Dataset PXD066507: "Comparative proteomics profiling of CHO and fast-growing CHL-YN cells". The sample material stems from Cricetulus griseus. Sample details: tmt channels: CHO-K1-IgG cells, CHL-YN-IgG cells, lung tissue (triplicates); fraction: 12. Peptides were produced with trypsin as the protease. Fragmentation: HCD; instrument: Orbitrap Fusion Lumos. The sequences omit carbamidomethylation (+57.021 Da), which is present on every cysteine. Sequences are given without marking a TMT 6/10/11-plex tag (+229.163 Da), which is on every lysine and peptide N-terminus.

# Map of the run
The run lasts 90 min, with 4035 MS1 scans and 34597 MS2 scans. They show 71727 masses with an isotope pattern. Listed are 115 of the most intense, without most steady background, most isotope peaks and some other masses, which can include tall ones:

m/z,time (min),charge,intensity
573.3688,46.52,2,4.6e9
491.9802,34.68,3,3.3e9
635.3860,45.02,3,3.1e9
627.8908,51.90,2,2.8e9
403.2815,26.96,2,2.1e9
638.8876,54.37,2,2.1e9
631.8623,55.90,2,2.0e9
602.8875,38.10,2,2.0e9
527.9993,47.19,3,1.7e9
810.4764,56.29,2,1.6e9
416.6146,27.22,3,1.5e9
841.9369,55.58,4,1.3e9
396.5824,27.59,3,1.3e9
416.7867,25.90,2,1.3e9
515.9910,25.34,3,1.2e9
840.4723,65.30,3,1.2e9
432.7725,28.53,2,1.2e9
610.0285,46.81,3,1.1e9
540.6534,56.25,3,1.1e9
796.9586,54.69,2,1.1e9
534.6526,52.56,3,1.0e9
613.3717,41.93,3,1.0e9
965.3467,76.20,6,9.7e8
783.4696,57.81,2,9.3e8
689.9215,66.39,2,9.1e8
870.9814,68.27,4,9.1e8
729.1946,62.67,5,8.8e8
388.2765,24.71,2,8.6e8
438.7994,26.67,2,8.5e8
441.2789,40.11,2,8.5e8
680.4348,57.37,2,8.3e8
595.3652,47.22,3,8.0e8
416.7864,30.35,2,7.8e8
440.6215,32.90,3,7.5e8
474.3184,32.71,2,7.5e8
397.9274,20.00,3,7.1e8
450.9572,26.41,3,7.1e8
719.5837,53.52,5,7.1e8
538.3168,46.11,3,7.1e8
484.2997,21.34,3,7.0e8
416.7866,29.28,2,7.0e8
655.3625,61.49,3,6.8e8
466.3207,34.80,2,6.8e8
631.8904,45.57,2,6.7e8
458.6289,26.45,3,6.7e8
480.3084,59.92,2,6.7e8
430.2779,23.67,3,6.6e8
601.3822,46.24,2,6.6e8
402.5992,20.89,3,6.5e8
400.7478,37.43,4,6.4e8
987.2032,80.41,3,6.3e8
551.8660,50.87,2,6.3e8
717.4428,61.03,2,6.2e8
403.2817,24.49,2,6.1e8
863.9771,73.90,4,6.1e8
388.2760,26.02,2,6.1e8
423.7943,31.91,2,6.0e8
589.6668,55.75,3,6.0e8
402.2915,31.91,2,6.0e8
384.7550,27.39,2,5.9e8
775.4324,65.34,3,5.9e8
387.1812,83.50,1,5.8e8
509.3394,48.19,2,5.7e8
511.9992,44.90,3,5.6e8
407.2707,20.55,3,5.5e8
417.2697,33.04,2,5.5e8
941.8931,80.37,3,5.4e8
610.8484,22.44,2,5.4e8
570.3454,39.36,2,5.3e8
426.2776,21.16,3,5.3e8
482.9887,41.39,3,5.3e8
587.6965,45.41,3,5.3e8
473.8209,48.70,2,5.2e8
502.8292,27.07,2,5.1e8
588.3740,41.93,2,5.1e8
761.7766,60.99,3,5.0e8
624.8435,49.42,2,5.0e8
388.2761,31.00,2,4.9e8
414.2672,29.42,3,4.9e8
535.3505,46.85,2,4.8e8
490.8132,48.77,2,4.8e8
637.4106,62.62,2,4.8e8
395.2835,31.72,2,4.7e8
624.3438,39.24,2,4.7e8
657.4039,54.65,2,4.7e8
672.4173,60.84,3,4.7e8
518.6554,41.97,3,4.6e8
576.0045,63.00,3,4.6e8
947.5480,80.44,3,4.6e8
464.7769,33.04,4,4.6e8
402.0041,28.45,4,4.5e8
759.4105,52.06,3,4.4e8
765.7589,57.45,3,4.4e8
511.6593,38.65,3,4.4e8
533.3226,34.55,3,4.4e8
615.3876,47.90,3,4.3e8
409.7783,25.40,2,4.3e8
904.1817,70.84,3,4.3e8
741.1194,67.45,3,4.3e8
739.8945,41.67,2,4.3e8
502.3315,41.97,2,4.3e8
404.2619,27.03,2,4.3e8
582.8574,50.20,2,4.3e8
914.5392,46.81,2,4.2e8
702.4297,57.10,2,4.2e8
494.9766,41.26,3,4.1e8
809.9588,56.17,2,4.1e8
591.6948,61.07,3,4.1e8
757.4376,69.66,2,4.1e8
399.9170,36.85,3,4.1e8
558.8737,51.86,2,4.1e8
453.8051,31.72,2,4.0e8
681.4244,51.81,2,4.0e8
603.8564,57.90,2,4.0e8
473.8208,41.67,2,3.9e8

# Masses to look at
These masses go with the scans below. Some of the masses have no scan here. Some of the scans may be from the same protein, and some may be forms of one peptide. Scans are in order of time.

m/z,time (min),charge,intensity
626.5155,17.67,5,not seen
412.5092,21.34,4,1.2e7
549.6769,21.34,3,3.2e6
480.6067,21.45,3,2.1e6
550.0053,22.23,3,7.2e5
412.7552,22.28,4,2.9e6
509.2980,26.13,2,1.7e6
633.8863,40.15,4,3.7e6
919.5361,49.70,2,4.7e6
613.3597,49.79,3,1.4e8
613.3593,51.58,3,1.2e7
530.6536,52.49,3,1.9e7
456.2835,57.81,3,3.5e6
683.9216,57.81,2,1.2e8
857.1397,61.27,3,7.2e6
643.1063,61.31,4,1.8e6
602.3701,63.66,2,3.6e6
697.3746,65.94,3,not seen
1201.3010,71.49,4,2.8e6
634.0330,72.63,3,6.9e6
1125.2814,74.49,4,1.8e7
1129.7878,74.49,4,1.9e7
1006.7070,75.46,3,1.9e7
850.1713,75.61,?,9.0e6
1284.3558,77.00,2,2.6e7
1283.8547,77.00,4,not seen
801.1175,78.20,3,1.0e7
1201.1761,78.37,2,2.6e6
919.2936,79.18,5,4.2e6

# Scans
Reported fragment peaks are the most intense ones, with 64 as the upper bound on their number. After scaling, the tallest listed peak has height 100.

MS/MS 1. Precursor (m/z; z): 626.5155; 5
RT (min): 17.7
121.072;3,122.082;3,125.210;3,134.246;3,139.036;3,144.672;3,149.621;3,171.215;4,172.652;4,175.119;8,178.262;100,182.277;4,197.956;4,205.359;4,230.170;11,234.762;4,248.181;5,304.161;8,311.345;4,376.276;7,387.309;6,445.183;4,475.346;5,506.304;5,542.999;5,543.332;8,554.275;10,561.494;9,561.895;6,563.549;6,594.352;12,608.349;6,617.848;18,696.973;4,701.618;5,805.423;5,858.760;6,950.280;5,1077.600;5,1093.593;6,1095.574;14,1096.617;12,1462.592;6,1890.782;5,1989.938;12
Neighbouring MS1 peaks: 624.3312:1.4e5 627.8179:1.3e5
Candidates: no peptide assigned

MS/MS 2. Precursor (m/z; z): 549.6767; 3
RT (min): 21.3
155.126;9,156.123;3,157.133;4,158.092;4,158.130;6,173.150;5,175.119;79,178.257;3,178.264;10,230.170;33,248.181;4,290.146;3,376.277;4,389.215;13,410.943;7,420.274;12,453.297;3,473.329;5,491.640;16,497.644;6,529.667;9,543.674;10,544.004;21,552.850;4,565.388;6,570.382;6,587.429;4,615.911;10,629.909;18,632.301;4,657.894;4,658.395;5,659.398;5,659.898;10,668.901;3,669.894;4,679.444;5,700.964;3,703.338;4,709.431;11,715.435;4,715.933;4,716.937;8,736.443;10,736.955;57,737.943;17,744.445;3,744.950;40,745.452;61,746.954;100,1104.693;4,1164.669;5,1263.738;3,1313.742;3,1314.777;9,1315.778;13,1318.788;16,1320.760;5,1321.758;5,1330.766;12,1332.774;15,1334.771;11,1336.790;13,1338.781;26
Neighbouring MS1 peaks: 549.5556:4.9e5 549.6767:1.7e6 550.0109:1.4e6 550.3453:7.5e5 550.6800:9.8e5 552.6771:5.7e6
Candidates: {"KKANEVDR": "99%"}
Source protein: ribose-phosphate diphosphokinase (LOC100759137, G3HD67)
Assignments: y1-NH3 = 158.092, y1 = 175.119, cleaved tag = 230.170, y2 = 290.146, y3 = 389.215, p-H2O+++ = 543.674, p-NH3+++ = 544.004, b4++ = 565.388, b1 = 587.429, b5++ = 629.909, y5 = 632.301, b6++ = 679.444, y6 = 703.338, b7++ = 736.955

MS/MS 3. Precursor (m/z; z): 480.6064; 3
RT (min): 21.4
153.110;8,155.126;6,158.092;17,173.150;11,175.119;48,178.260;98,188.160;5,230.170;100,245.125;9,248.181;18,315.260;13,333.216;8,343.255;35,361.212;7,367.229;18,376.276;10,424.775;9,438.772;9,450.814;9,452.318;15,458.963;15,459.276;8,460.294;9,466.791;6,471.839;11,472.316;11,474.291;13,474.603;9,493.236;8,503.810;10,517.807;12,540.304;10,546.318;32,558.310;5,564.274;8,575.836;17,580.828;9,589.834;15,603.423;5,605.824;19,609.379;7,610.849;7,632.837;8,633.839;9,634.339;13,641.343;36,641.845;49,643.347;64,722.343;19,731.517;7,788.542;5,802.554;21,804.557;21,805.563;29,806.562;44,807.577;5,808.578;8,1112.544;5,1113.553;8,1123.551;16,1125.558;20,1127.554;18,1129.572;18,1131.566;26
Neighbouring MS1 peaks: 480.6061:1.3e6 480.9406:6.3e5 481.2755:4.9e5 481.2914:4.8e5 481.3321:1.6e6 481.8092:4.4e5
Candidates: {"MKGTASGSSR": "99%"}
Source protein: Transcription initiation factor TFIID subunit 10 (A0A8C2MDI4)
Assignments: y1-NH3 = 158.092, y1 = 175.119, cleaved tag = 230.170, y2-NH3 = 245.125, a1 = 333.216, b1 = 361.212, b4++ = 438.772, b5++ = 474.291, p-H2O+++ = 474.603, y5 = 493.236, b6++ = 517.807, y9++ = 540.304, b7++ = 546.318, y6 = 564.274, b8-H2O++ = 580.828, b8++ = 589.834, y8 = 722.343

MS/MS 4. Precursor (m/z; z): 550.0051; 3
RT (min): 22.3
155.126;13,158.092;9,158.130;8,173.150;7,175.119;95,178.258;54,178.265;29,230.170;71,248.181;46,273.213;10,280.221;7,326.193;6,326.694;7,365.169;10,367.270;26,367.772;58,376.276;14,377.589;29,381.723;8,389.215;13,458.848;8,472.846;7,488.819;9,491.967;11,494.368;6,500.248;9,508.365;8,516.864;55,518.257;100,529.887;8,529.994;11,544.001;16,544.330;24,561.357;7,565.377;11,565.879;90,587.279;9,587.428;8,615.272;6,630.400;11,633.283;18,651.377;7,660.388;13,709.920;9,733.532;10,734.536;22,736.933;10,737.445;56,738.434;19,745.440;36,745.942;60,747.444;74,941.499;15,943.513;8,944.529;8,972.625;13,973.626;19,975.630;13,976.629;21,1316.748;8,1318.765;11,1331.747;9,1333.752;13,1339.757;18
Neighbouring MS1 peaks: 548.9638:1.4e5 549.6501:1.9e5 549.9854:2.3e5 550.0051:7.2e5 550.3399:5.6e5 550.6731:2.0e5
Compared with scan 2, the neutral mass is about 0.99 Da heavier. Shared peaks include scan 2's b1, y1 and y3. Moved by the same mass, divided by the ion's charge: scan 2's b4++ to 565.879, b5++ to 630.400, b7++ to 737.445, y5 to 633.283.
Candidates: {"KKAN(deam)EVDR": "99%"}
Source protein: ribose-phosphate diphosphokinase (LOC100759137, G3HD67)
Assignments: y1-NH3 = 158.092, y1 = 175.119, cleaved tag = 230.170, y3 = 389.215, b2++ = 472.846, y4-H2O = 500.248, b3++ = 508.365, y4 = 518.257, p-H2O+++ = 544.001, p-NH3+++ = 544.330, b4++ = 565.879, b1 = 587.428, y5-H2O = 615.272, b5++ = 630.400, y5 = 633.283, b7++ = 737.445

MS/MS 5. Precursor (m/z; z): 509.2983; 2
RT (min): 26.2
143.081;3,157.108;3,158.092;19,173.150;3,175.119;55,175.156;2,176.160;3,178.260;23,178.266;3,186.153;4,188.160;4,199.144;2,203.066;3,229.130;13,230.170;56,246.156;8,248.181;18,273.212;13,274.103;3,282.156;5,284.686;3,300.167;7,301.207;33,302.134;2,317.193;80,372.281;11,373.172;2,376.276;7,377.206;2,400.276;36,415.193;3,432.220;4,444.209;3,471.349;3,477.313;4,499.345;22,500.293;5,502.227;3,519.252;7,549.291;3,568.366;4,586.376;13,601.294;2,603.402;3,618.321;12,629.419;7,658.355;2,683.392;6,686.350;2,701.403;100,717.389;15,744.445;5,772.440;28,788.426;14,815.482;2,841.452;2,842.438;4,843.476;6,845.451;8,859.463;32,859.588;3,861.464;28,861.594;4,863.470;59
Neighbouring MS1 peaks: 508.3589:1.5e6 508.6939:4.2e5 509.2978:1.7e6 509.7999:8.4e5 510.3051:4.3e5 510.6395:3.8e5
Candidates: {"AVVSDAAR": "99%"}
Source protein: Nucleolar protein 11 isoform X5 (Nol11, A0A9J7GB79)
Assignments: int(AA) = 143.081, y1-H2O = 157.108, y1-NH3 = 158.092, y1 = 175.119, int(VV) = 199.144, int(SD) = 203.066, y2-NH3 = 229.130, cleaved tag = 230.170, y2 = 246.156, a1 = 273.212, int(SDA) = 274.103, y3-NH3 = 300.167, b1 = 301.207, int(VSD) = 302.134, y3 = 317.193, a2 = 372.281, int(VSDA) = 373.172, b2 = 400.276, y4-NH3 = 415.193, y4 = 432.220, a3 = 471.349, b3 = 499.345, p-H2O++ = 500.293, y5-NH3 = 502.227, y5 = 519.252, b4-H2O = 568.366, b4 = 586.376, y6-NH3 = 601.294, y6 = 618.321, b5-H2O = 683.392, b5 = 701.403, y7 = 717.389, a6 = 744.445, b6 = 772.440, a7 = 815.482, b7 = 843.476

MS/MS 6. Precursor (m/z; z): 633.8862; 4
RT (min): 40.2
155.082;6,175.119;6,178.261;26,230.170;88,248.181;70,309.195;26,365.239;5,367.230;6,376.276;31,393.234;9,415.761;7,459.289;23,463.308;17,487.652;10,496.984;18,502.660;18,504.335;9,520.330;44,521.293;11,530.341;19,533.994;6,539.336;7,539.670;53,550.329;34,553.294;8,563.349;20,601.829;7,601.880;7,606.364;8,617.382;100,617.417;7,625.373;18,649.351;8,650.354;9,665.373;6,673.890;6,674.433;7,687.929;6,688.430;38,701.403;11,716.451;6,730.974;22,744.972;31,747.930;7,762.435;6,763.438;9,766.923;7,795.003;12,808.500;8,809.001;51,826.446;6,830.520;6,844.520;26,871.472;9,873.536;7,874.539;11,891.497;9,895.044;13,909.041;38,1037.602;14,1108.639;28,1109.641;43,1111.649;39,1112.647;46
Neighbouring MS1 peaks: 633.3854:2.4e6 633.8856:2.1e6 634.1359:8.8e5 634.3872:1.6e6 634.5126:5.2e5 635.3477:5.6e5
Candidates: {"KKSETNLQAEVPGSK": "99%"}
Source protein: Nucleolar protein 11 isoform X5 (Nol11, A0A9J7GB79)
Assignments: int(PG) = 155.082, cleaved tag = 230.170, y4++ = 309.195, y1 = 376.276, b6+++ = 459.289, y2 = 463.308, b7+++ = 496.984, y3 = 520.330, b8+++ = 539.670, b9+++ = 563.349, b10+++ = 606.364, y4 = 617.382, b6++ = 688.430, y5 = 716.451, b7++ = 744.972, b8++ = 809.001, b9++ = 844.520, b10++ = 909.041

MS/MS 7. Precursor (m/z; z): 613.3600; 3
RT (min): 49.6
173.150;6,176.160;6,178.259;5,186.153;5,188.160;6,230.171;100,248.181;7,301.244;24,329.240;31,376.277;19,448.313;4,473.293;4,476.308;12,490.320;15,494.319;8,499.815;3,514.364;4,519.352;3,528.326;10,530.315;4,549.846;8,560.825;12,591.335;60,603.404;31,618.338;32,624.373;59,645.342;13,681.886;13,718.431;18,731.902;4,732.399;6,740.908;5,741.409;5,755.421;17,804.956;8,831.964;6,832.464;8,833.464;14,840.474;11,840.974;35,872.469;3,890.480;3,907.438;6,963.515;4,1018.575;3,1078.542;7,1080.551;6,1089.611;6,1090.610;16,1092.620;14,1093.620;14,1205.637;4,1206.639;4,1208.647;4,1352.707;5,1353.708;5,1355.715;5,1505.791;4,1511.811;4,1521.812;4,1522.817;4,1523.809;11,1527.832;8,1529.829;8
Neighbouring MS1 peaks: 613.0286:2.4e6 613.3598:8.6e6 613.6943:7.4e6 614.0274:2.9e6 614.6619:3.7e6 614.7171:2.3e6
Candidates: {"VFN(deam)GKDDINK": "98%"}
Source protein: Platelet glycoprotein 4 (Cd36, A0A061IQI3)
Assignments: cleaved tag = 230.171, a1 = 301.244, b1 = 329.240, y1 = 376.277, a2 = 448.313, y2-NH3 = 473.293, b2 = 476.308, y2 = 490.320, int(N(deam)GK) = 530.315, b6++ = 560.825, b3 = 591.335, y3 = 603.404, b7++ = 618.338, y7++ = 624.373, int(N(deam)GKD) = 645.342, y8++ = 681.886, y4 = 718.431, b9++ = 731.902, b9++ isotope = 732.399, y9++ = 755.421, y5 = 833.464

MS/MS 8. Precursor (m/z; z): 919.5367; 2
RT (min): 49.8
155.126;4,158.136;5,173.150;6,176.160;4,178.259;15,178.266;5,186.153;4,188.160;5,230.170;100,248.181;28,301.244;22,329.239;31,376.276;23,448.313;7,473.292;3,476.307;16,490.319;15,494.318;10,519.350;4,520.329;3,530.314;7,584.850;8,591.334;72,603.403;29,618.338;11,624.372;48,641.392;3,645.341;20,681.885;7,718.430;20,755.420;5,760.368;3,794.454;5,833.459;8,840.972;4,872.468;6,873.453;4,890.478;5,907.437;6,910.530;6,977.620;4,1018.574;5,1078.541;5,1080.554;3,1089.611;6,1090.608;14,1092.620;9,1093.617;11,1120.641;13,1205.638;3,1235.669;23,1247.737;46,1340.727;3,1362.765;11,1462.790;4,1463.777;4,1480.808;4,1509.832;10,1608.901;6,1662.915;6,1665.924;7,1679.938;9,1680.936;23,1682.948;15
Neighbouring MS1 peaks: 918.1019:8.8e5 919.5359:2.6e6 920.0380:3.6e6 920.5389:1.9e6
Same neutral mass as scan 7, in a different charge state and at about the same time. The peaks in common include scan 7's y1, y2, y3, y4, y5, y7++, y8++ and y9++.
Candidates: {"VFN(deam)GKDDINK": "98%"}
Source protein: Platelet glycoprotein 4 (Cd36, A0A061IQI3)
Assignments: cleaved tag = 230.170, a1 = 301.244, b1 = 329.239, y1 = 376.276, a2 = 448.313, y2-NH3 = 473.292, b2 = 476.307, y2 = 490.319, int(N(deam)GK) = 530.314, b3 = 591.334, y3 = 603.403, b7++ = 618.338, y7++ = 624.372, int(N(deam)GKD) = 645.341, y8++ = 681.885, y4 = 718.430, y9++ = 755.420, y5 = 833.459, p-H2O++ = 910.530, b6 = 1120.641, b7 = 1235.669, y7 = 1247.737, y8 = 1362.765, b9 = 1462.790, y9 = 1509.832

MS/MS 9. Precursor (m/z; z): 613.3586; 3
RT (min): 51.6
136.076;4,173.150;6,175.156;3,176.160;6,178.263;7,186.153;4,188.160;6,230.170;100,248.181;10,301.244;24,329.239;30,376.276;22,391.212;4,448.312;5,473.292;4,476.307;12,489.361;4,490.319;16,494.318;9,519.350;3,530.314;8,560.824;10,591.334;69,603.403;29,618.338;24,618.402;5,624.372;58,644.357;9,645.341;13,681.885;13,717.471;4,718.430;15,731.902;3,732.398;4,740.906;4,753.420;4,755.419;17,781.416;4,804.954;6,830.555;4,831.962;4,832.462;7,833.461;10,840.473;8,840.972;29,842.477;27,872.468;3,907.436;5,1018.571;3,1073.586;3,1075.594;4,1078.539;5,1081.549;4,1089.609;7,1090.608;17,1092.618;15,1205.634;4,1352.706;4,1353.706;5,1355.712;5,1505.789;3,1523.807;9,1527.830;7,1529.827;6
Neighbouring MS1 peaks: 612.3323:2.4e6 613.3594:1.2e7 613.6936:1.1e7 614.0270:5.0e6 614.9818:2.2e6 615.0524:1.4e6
Same precursor as scan 7, but 2 min later. Shared peaks include that scan's y1, y2, y3, y4, y5, y7++, y8++ and y9++.
Candidates: {"VFN(deam)GKDDINK": "99%"}
Source protein: Platelet glycoprotein 4 (Cd36, A0A061IQI3)
Assignments: cleaved tag = 230.170, a1 = 301.244, b1 = 329.239, y1 = 376.276, a2 = 448.312, y2-NH3 = 473.292, b2 = 476.307, y2 = 490.319, int(N(deam)GK) = 530.314, b6++ = 560.824, b3 = 591.334, y3 = 603.403, b7++ = 618.338, y7++ = 624.372, int(N(deam)GKD) = 645.341, y8++ = 681.885, y4 = 718.430, b9++ = 731.902, b9++ isotope = 732.398, y9++ = 755.419, y5 = 833.461

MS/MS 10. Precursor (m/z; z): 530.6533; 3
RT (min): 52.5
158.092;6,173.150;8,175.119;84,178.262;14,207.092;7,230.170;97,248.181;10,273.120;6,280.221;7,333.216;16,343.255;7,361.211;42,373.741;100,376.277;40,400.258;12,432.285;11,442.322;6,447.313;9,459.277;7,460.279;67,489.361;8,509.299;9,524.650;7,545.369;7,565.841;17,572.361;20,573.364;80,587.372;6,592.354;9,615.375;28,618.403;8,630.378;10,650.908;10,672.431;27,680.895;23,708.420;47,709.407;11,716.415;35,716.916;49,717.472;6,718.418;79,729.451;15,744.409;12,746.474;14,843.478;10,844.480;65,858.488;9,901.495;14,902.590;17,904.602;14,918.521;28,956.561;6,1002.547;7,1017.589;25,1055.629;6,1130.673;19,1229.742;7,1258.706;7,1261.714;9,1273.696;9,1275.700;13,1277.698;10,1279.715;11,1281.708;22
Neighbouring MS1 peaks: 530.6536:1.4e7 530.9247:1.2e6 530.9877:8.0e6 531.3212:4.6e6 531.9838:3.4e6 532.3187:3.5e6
Candidates: {"MVLVGDVKDR": "99%"}
Source protein: ribose-phosphate diphosphokinase (LOC100759137, G3HD67)
Assignments: y1-NH3 = 158.092, y1 = 175.119, cleaved tag = 230.170, y2-NH3 = 273.120, a1 = 333.216, b1 = 361.211, y4++ = 373.741, a2 = 432.285, b2 = 460.279, y7++ = 509.299, p-H2O+++ = 524.650, a3 = 545.369, y8++ = 565.841, int(DVK) = 572.361, b3 = 573.364, y9++ = 615.375, y3-NH3 = 630.378, b8++ = 650.908, b4 = 672.431, b9++ = 708.420, b5 = 729.451, y4 = 746.474, b6 = 844.480, y6-NH3 = 901.495, y6 = 918.521, y7 = 1017.589, y8 = 1130.673, y9 = 1229.742

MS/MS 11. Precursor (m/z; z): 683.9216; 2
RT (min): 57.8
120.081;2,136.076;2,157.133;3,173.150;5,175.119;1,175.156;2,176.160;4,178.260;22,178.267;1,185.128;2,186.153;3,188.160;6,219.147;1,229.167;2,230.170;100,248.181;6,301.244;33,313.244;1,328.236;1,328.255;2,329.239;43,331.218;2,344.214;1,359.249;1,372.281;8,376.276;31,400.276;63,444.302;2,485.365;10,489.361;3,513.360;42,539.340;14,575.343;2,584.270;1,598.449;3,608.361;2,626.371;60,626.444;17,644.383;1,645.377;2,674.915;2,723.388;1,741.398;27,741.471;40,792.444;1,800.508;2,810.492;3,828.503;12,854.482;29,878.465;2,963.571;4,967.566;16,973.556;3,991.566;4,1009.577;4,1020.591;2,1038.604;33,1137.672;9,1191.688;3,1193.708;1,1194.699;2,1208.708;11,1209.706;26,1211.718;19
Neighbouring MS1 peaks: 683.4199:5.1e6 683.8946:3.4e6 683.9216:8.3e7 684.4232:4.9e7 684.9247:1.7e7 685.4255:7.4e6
Candidates: {"VAIIDSYK": "99%"}
Source protein: Platelet glycoprotein 4 (Cd36, A0A061IQI3)
Assignments: immonium Y = 136.076, int(AI-CO) = 157.133, int(AI) = 185.128, cleaved tag = 230.170, a1 = 301.244, b1 = 329.239, y1-NH3 = 359.249, a2 = 372.281, y1 = 376.276, b2 = 400.276, a3 = 485.365, b3 = 513.360, y2 = 539.340, a4 = 598.449, y3-H2O = 608.361, y3 = 626.371, b4 = 626.444, p-H2O++ = 674.915, y4-H2O = 723.388, y4 = 741.398, b5 = 741.471, a6 = 800.508, b6-H2O = 810.492, b6 = 828.503, y5 = 854.482, a7 = 963.571, y6 = 967.566, b7-H2O = 973.556, b7 = 991.566, y7-H2O = 1020.591, y7 = 1038.604

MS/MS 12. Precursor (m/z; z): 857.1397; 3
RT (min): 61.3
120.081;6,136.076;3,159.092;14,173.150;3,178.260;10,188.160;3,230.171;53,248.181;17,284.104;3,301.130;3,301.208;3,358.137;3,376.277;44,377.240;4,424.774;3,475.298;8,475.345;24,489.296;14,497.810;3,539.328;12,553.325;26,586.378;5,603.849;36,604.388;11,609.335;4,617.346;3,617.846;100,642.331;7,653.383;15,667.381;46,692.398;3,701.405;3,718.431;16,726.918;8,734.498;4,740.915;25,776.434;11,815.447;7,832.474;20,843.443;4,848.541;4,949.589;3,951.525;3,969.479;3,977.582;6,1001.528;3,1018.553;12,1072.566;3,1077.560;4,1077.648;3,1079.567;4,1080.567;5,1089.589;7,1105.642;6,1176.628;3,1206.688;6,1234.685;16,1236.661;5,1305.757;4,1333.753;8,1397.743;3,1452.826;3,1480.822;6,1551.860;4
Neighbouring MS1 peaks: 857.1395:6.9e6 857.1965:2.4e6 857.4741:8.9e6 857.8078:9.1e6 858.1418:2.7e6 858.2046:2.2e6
Candidates: {"FKNEQEVFAWNNEVK": "99%"}
Source protein: Alpha-aminoadipic semialdehyde dehydrogenase (Aldh7a1, A0A8C2QGC7)
Assignments: immonium F = 120.081, immonium W = 159.092, cleaved tag = 230.171, int(WN) = 301.130, int(NNE) = 358.137, y1 = 376.277, b1 = 377.240, b3++ = 424.774, y2 = 475.345, b4++ = 489.296, b5++ = 553.325, y3-H2O = 586.378, y3 = 604.388, b6-NH3++ = 609.335, b6++ = 617.846, b7++ = 667.381, y4-NH3 = 701.405, y4 = 718.431, b2 = 734.498, b8++ = 740.915, b9++ = 776.434, y5-NH3 = 815.447, y5 = 832.474, b3 = 848.541, a4 = 949.589, b4 = 977.582, y6-NH3 = 1001.528, y6 = 1018.553, y7-NH3 = 1072.566, a5 = 1077.648, y7 = 1089.589, b5 = 1105.642, a6 = 1206.688, b6 = 1234.685, y8 = 1236.661, a7 = 1305.757, b7 = 1333.753, a8 = 1452.826, b8 = 1480.822, b9 = 1551.860

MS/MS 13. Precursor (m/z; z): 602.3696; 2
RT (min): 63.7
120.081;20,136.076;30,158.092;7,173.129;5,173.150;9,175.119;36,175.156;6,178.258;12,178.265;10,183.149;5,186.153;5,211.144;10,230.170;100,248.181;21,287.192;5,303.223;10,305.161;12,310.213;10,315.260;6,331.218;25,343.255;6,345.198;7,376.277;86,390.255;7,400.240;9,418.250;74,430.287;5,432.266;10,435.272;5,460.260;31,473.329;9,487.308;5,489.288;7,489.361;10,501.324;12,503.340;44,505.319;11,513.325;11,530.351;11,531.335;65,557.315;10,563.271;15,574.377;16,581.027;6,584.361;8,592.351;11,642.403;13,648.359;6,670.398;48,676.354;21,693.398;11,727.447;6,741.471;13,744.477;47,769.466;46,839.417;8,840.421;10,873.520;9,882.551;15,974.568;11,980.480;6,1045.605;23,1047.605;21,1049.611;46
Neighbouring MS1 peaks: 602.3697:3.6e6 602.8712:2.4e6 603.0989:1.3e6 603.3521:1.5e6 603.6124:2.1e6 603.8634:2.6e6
Candidates: {"TEPLVLFR": "99%"}
Source protein: Nucleolar protein 11 isoform X5 (Nol11, A0A9J7GB79)
Assignments: immonium F = 120.081, y1-NH3 = 158.092, y1 = 175.119, cleaved tag = 230.170, a1 = 303.223, y2-NH3 = 305.161, int(PLV) = 310.213, b1 = 331.218, y3-NH3 = 418.250, a2 = 432.266, y3 = 435.272, b2 = 460.260, b3 = 557.315, a4 = 642.403, b4 = 670.398, y6-NH3 = 727.447, a5 = 741.471, y6 = 744.477, b5 = 769.466, y7 = 873.520, b6 = 882.551

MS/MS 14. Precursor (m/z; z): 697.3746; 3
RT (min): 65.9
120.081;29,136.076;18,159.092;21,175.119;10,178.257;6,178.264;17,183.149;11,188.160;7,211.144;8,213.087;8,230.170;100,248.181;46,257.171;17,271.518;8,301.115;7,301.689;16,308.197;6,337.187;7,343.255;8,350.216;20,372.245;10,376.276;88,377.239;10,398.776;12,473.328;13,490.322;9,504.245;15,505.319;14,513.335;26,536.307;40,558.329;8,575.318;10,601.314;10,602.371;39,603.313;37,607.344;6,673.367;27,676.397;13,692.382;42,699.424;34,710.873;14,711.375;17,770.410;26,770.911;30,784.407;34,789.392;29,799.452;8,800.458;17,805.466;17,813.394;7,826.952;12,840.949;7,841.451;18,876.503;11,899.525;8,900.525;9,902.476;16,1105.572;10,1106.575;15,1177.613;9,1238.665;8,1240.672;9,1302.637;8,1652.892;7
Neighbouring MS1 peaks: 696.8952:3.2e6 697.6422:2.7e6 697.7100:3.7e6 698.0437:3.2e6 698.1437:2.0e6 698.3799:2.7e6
Candidates: {"FISDIANDALQHCK": "99%"}
Source protein: Transcription initiation factor TFIID subunit 10 (A0A8C2MDI4)
Assignments: immonium F = 120.081, cleaved tag = 230.170, int(AND) = 301.115, y3++ = 337.187, y1 = 376.276, b1 = 377.239, b2 = 490.322, y2 = 536.307, y3 = 673.367, b4 = 692.382, b5 = 805.466, b6 = 876.503, b8 = 1105.572

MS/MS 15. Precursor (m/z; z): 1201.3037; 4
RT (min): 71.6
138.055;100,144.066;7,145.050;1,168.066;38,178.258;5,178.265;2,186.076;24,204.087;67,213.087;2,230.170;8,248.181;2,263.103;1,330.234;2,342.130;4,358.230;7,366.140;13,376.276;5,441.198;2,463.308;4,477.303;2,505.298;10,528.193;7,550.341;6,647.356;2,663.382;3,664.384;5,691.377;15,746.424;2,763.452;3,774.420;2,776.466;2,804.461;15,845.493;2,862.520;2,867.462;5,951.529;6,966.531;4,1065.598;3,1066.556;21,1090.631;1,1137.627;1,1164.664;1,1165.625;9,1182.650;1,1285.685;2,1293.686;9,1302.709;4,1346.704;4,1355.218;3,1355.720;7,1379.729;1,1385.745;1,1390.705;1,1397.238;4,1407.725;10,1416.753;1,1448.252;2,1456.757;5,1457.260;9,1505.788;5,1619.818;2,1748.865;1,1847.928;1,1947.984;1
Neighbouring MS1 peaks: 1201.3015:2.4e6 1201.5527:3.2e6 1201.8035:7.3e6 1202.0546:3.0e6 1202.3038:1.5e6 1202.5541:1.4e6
Candidates: {"QFWIFDVQNPDEVVVNSSK with an N-glycan of about 2093 Da, composition not settled": "90%"}
Source protein: Platelet glycoprotein 4 (Cd36, A0A061IQI3)
Assignments: ox HexNAc fragment = 138.055, ox HexNAc fragment = 144.066, ox HexNAc-2H2O = 168.066, ox HexNAc-H2O = 186.076, ox HexNAc = 204.087, int(PD) = 213.087, cleaved tag = 230.170, int(FD) = 263.103, a1 = 330.234, int(PDE) = 342.130, b1 = 358.230, ox HexHexNAc = 366.140, y1 = 376.276, int(PDEV) = 441.198, y2 = 463.308, a2 = 477.303, b2 = 505.298, ox Hex2HexNAc = 528.193, y3 = 550.341, y4-NH3 = 647.356, a3 = 663.382, y4 = 664.384, b3 = 691.377, y5-NH3 = 746.424, y5 = 763.452, a4 = 776.466, b4 = 804.461, y6-NH3 = 845.493, y6 = 862.520, b5 = 951.529, b6 = 1066.556, y8 = 1090.631, a7 = 1137.627, b7 = 1165.625, y10-NH3 = 1285.685, b8 = 1293.686, y10 = 1302.709, Y0++ = 1355.218, Y0++ isotope = 1355.720, a9 = 1379.729, b9-NH3 = 1390.705, b9 = 1407.725, y11 = 1416.753, Y1++ = 1456.757, Y1++ isotope = 1457.260, b11 = 1619.818, b13 = 1847.928

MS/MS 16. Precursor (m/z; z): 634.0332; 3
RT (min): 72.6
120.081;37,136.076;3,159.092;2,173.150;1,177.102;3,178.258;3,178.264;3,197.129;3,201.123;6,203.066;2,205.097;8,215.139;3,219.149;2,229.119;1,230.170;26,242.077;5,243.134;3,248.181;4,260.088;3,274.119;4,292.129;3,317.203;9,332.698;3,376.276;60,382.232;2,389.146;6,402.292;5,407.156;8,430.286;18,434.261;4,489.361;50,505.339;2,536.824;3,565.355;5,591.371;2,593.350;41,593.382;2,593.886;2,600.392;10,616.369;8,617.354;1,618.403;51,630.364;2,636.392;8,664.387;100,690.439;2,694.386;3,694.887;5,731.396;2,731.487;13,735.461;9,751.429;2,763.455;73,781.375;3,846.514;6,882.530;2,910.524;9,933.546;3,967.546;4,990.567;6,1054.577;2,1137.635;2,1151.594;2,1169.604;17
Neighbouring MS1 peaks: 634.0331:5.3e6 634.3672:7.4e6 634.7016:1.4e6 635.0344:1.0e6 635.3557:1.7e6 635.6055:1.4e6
Candidates: {"SIYAVFGSDIELK": "99%"}
Source protein: Platelet glycoprotein 4 (Cd36, A0A061IQI3)
Assignments: immonium F = 120.081, immonium Y = 136.076, int(FG-CO) = 177.102, int(DI-CO) = 201.123, int(SD) = 203.066, int(FG) = 205.097, int(IE-CO) = 215.139, int(DI) = 229.119, cleaved tag = 230.170, int(GSD-H2O) = 242.077, int(IE) = 243.134, int(GSD) = 260.088, int(FGS-H2O) = 274.119, int(FGS) = 292.129, b1 = 317.203, y1 = 376.276, a2 = 402.292, int(FGSD) = 407.156, b2 = 430.286, y2 = 489.361, a3 = 565.355, b3 = 593.350, y3-H2O = 600.392, y3 = 618.403, a4 = 636.392, b4 = 664.387, y4 = 731.487, a5 = 735.461, b5 = 763.455, y5 = 846.514, a6 = 882.530, b6 = 910.524, y6 = 933.546, b7 = 967.546, y7 = 990.567, b8 = 1054.577, y8 = 1137.635, b9-H2O = 1151.594, b9 = 1169.604

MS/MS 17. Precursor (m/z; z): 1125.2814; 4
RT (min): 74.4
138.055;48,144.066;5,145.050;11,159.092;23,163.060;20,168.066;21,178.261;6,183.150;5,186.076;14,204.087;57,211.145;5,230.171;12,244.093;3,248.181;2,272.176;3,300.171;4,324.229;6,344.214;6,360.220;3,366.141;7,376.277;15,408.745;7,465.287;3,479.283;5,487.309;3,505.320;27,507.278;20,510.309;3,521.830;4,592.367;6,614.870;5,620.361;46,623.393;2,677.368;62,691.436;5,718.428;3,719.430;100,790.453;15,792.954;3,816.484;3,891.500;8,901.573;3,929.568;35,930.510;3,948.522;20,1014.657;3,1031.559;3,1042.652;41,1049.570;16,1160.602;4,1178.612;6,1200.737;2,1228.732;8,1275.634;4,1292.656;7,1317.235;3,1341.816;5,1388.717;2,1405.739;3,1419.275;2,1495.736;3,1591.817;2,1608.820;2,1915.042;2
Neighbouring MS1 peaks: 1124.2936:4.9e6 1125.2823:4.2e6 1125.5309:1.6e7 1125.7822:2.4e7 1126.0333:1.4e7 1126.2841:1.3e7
Candidates: no reliable match

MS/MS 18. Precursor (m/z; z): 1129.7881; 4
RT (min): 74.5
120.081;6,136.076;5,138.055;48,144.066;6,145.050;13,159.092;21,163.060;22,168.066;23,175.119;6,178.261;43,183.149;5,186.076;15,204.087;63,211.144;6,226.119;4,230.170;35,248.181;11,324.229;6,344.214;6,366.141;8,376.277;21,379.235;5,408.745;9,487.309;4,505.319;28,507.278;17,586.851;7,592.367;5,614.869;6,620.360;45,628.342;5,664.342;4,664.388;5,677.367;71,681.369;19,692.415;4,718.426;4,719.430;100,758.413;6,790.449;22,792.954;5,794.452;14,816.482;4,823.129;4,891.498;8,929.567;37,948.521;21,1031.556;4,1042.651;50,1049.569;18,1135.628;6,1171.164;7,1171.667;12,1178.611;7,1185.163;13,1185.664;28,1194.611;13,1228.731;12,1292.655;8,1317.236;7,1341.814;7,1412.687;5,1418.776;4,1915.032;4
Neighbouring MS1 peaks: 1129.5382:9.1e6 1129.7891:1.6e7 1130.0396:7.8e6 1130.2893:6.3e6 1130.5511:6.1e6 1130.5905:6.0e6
Candidates: {"NYIVPILWLNETGTIGDEK, glycosylated (about 1882 Da of glycan, composition uncertain), taking the precursor as the M+1 isotope peak": "90%"}
Source protein: Platelet glycoprotein 4 (Cd36, A0A061IQI3)
Assignments: immonium Y = 136.076, ox HexNAc fragment = 138.055, ox HexNAc fragment = 144.066, immonium W = 159.092, ox HexNAc-2H2O = 168.066, int(PI-CO) = 183.149, ox HexNAc-H2O = 186.076, ox HexNAc = 204.087, int(PI) = 211.144, cleaved tag = 230.170, int(PIL) = 324.229, b1 = 344.214, ox HexHexNAc = 366.141, y1 = 376.277, y2-H2O = 487.309, y2 = 505.319, b2 = 507.278, a3 = 592.367, b3 = 620.360, y4 = 677.367, b4 = 719.430, y5 = 790.449, b5 = 816.482, y6 = 891.498, b6 = 929.567, y7 = 948.521, y8-H2O = 1031.556, b7 = 1042.651, y8 = 1049.569, y9 = 1178.611, b8 = 1228.731, y10 = 1292.655, Y0++ = 1317.236, b9 = 1341.814, Y1++ = 1418.776, y15 = 1915.032

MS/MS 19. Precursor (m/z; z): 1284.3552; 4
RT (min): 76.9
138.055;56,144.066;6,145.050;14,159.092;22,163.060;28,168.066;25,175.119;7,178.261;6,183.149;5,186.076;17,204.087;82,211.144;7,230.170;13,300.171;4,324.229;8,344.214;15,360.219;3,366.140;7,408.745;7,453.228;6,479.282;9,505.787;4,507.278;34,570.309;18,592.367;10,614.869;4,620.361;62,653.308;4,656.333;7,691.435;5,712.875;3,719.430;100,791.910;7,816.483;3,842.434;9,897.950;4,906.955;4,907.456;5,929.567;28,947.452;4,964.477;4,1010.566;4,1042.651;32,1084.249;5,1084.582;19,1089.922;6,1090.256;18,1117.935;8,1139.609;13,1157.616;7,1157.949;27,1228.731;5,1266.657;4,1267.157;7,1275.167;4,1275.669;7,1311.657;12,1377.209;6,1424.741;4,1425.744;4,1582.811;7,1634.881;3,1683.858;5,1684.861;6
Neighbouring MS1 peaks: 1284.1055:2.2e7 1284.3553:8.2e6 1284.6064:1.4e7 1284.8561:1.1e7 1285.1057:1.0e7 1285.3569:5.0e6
Candidates: {"NYIVPILWLN(HexNAc2Hex9)ETGTIGDEKAEMFR isolated at M+2": "90%"}
Source protein: Platelet glycoprotein 4 (Cd36, A0A061IQI3)
Assignments: ox HexNAc fragment = 138.055, ox HexNAc fragment = 144.066, immonium W = 159.092, ox HexNAc-2H2O = 168.066, y1 = 175.119, int(PI-CO) = 183.149, ox HexNAc-H2O = 186.076, ox HexNAc = 204.087, int(PI) = 211.144, cleaved tag = 230.170, int(LW) = 300.171, int(PIL) = 324.229, b1 = 344.214, ox HexHexNAc = 366.140, y3 = 453.228, a2 = 479.282, y6++ = 505.787, b2 = 507.278, y7++ = 570.309, a3 = 592.367, b3 = 620.361, y5 = 653.308, y9++ = 656.333, a4 = 691.435, y10++ = 712.875, b4 = 719.430, y12++ = 791.910, b5 = 816.483, y13++ = 842.434, y14-H2O++ = 897.950, y14++ = 906.955, y14++ isotope = 907.456, b6 = 929.567, y6 = 1010.566, b7 = 1042.651, Y0+++ = 1089.922, Y0+++ isotope = 1090.256, y7 = 1139.609, Y1+++ = 1157.616, Y1+++ isotope = 1157.949, b8 = 1228.731, y20-NH3++ = 1266.657, y20-NH3++ isotope = 1267.157, y20++ = 1275.167, y20++ isotope = 1275.669, y9 = 1311.657, y10 = 1424.741, y10 isotope = 1425.744, y12 = 1582.811, y13 = 1683.858, y13 isotope = 1684.861

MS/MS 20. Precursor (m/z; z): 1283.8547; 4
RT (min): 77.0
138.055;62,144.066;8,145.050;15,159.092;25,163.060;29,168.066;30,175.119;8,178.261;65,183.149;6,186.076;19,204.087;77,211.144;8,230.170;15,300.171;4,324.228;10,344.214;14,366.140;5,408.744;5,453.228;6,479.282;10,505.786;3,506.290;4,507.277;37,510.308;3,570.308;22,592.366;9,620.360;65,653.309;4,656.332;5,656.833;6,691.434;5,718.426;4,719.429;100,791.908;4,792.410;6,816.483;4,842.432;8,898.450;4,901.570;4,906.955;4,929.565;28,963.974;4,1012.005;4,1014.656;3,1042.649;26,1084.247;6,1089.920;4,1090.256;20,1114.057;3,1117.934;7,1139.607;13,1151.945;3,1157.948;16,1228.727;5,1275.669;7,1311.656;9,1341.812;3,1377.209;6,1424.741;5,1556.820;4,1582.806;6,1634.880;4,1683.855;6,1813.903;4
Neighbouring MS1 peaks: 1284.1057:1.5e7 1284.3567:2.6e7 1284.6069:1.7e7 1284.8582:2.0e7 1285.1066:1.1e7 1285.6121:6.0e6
Candidates: no reliable match

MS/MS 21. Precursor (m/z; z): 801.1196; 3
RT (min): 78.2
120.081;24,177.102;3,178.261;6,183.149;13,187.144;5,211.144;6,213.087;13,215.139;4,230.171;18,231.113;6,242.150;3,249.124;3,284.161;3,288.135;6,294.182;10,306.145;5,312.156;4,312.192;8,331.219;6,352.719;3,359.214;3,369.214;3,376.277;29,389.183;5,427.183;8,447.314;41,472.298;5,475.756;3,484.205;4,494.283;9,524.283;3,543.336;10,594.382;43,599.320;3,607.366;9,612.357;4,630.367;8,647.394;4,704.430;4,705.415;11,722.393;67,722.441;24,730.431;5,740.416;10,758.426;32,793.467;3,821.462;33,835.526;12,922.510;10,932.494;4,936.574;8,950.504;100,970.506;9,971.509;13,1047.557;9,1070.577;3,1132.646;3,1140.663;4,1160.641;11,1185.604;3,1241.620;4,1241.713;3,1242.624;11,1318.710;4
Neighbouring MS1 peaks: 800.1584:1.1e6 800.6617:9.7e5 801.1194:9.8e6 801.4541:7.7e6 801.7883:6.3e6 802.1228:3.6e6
Candidates: {"TYLDVEPITGFTLQFAK": "99%"}
Source protein: Platelet glycoprotein 4 (Cd36, A0A061IQI3)
Assignments: immonium F = 120.081, int(PI-CO) = 183.149, int(IT-CO) = 187.144, int(PI) = 211.144, int(IT) = 215.139, cleaved tag = 230.171, int(FT-H2O) = 231.113, int(LQ) = 242.150, int(FT) = 249.124, int(TGF-H2O) = 288.135, int(PIT-H2O) = 294.182, int(TGF) = 306.145, int(PIT) = 312.192, b1 = 331.219, int(PITG) = 369.214, y1 = 376.277, y2 = 447.314, b2 = 494.283, y3 = 594.382, b3 = 607.366, y9-H2O++ = 612.357, y4-H2O = 704.430, y4-NH3 = 705.415, b4 = 722.393, y4 = 722.441, a5 = 793.467, b5 = 821.462, y5 = 835.526, a6 = 922.510, b6-H2O = 932.494, y6 = 936.574, b6 = 950.504, b7 = 1047.557, a8 = 1132.646, y8 = 1140.663, b8 = 1160.641, y9 = 1241.713, b10 = 1318.710

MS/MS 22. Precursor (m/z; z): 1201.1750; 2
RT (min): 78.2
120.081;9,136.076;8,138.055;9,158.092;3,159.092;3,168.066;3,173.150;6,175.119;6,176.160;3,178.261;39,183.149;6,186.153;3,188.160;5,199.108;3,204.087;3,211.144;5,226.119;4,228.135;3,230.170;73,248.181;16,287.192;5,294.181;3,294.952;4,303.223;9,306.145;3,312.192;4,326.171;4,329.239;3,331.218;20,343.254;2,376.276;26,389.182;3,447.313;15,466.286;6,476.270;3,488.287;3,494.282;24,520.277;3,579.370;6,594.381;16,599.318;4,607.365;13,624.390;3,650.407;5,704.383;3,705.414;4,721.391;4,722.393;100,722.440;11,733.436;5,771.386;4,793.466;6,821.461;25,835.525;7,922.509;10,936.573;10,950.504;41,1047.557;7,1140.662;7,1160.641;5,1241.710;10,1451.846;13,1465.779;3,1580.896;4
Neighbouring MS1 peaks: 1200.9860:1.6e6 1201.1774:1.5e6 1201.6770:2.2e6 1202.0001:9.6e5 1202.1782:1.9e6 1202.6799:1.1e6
The same neutral mass as scan 21, in a different charge state and at about the same time. The peaks in common include that scan's y1, y2, y3, y4, y5, y6, y8 and y9.
Candidates: {"TYLDVEPITGFTLQFAK": "99%"}
Source protein: Platelet glycoprotein 4 (Cd36, A0A061IQI3)
Assignments: immonium F = 120.081, immonium Y = 136.076, int(PI-CO) = 183.149, int(PI) = 211.144, cleaved tag = 230.170, int(PIT-H2O) = 294.181, a1 = 303.223, int(TGF) = 306.145, int(PIT) = 312.192, int(VEP) = 326.171, b1 = 331.218, y1 = 376.276, y2 = 447.313, a2 = 466.286, b2-H2O = 476.270, b2 = 494.282, a3 = 579.370, y3 = 594.381, b3 = 607.365, b4-H2O = 704.383, y4-NH3 = 705.414, b4 = 722.393, y4 = 722.440, a5 = 793.466, b5 = 821.461, y5 = 835.525, a6 = 922.509, y6 = 936.573, b6 = 950.504, b7 = 1047.557, y8 = 1140.662, b8 = 1160.641, y9 = 1241.710, y11 = 1451.846, b11 = 1465.779, y12 = 1580.896

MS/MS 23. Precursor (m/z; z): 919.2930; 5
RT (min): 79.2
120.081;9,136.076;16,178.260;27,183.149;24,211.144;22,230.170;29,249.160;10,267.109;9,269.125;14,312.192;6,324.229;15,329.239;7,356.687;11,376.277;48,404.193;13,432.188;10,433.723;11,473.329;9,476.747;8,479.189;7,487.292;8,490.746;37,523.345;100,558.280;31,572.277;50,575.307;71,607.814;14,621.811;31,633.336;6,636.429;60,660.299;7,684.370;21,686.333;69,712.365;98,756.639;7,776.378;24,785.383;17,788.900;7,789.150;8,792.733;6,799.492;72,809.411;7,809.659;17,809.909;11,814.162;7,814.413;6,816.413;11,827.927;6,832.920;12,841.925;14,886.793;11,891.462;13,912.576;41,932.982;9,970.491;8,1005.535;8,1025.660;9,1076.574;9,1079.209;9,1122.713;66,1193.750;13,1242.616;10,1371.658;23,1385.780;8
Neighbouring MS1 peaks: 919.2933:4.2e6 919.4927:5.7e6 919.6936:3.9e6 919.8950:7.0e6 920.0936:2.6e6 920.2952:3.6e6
Candidates: {"VMDHPGNYVEPTIVTGLAHDAPIVHEETFAPILYIFK": "99%"}
Source protein: Alpha-aminoadipic semialdehyde dehydrogenase (Aldh7a1, A0A8C2QGC7)
Assignments: immonium F = 120.081, immonium Y = 136.076, int(PI-CO) = 183.149, int(PI) = 211.144, cleaved tag = 230.170, int(HE) = 267.109, int(PGN) = 269.125, int(PTI) = 312.192, int(PIL) = 324.229, b1 = 329.239, b4++ = 356.687, y1 = 376.277, int(PGNY) = 432.188, b6++ = 433.723, int(PILY) = 487.292, b7++ = 490.746, y2 = 523.345, b8++ = 572.277, b3 = 575.307, b9++ = 621.811, y3 = 636.429, int(PGNYVE) = 660.299, a4 = 684.370, b10++ = 686.333, b4 = 712.365, b12-H2O++ = 776.378, b12++ = 785.383, b20+++ = 792.733, y4 = 799.492, b5 = 809.411, b21+++ = 816.413, b13-H2O++ = 832.920, b13++ = 841.925, b14++ = 891.462, y5 = 912.576, b15-H2O++ = 932.982, b16++ = 970.491, y6 = 1025.660, y7 = 1122.713, y8 = 1193.750, b9 = 1242.616, b10 = 1371.658

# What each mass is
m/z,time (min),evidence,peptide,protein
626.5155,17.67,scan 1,not assigned,-
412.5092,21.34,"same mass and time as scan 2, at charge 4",KKANEVDR,ribose-phosphate diphosphokinase (G3HD67)
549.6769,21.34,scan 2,KKANEVDR,ribose-phosphate diphosphokinase (G3HD67)
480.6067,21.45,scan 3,MKGTASGSSR,Transcription initiation factor TFIID subunit 10 (A0A8C2MDI4)
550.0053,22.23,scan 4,KKAN(deam)EVDR,ribose-phosphate diphosphokinase (G3HD67)
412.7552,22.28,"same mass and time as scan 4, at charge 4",KKAN(deam)EVDR,ribose-phosphate diphosphokinase (G3HD67)
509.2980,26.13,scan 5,AVVSDAAR,Nol11
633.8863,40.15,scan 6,KKSETNLQAEVPGSK,Nol11
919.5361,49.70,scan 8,VFN(deam)GKDDINK,Cd36
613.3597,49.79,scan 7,VFN(deam)GKDDINK,Cd36
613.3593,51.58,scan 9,VFN(deam)GKDDINK,Cd36
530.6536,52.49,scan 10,MVLVGDVKDR,ribose-phosphate diphosphokinase (G3HD67)
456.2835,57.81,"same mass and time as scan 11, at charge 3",VAIIDSYK,Cd36
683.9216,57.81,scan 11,VAIIDSYK,Cd36
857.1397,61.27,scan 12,FKNEQEVFAWNNEVK,Aldh7a1
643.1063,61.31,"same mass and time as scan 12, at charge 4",FKNEQEVFAWNNEVK,Aldh7a1
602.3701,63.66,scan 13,TEPLVLFR,Nol11
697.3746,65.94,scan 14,FISDIANDALQHCK,Transcription initiation factor TFIID subunit 10 (A0A8C2MDI4)
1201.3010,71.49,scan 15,"QFWIFDVQNPDEVVVNSSK with an N-glycan of about 2093 Da, composition not settled",Cd36
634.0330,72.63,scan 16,SIYAVFGSDIELK,Cd36
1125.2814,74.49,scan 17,not assigned,-
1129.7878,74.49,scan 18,"NYIVPILWLNETGTIGDEK carrying about 1882 Da of N-glycan of unsettled composition, taking the precursor as the M+1 isotope peak",Cd36
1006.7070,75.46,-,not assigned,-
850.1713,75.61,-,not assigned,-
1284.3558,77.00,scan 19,NYIVPILWLN(HexNAc2Hex9)ETGTIGDEKAEMFR isolated at M+2,Cd36
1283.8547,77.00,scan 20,not assigned,-
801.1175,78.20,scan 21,TYLDVEPITGFTLQFAK,Cd36
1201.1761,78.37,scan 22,TYLDVEPITGFTLQFAK,Cd36
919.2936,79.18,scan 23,VMDHPGNYVEPTIVTGLAHDAPIVHEETFAPILYIFK,Aldh7a1

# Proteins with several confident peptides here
- Scans 2, 4 and 10: 2 peptides of ribose-phosphate diphosphokinase (LOC100759137, G3HD67). These scans cover residues 197-214 of its 318 residues.
- Scans 3 and 14: 2 peptides of Transcription initiation factor TFIID subunit 10 (A0A8C2MDI4). These scans cover residues 162-185 of its 218 residues.
- Scans 5, 6 and 13: 3 peptides of Nucleolar protein 11 isoform X5 (Nol11, A0A9J7GB79). These scans cover residues 127-134, 262-269 and 393-407 of its 732 residues.
- Scans 7, 8, 9, 11, 15, 16, 18, 19, 21 and 22: 7 peptides of Platelet glycoprotein 4 (Cd36, A0A061IQI3). These scans cover residues 64-82, 214-231, 274-286, 369-385 and 408-431 of its 472 residues.
- Scans 12 and 23: 2 peptides of Alpha-aminoadipic semialdehyde dehydrogenase (Aldh7a1, A0A8C2QGC7). These scans cover residues 401-452 of its 539 residues.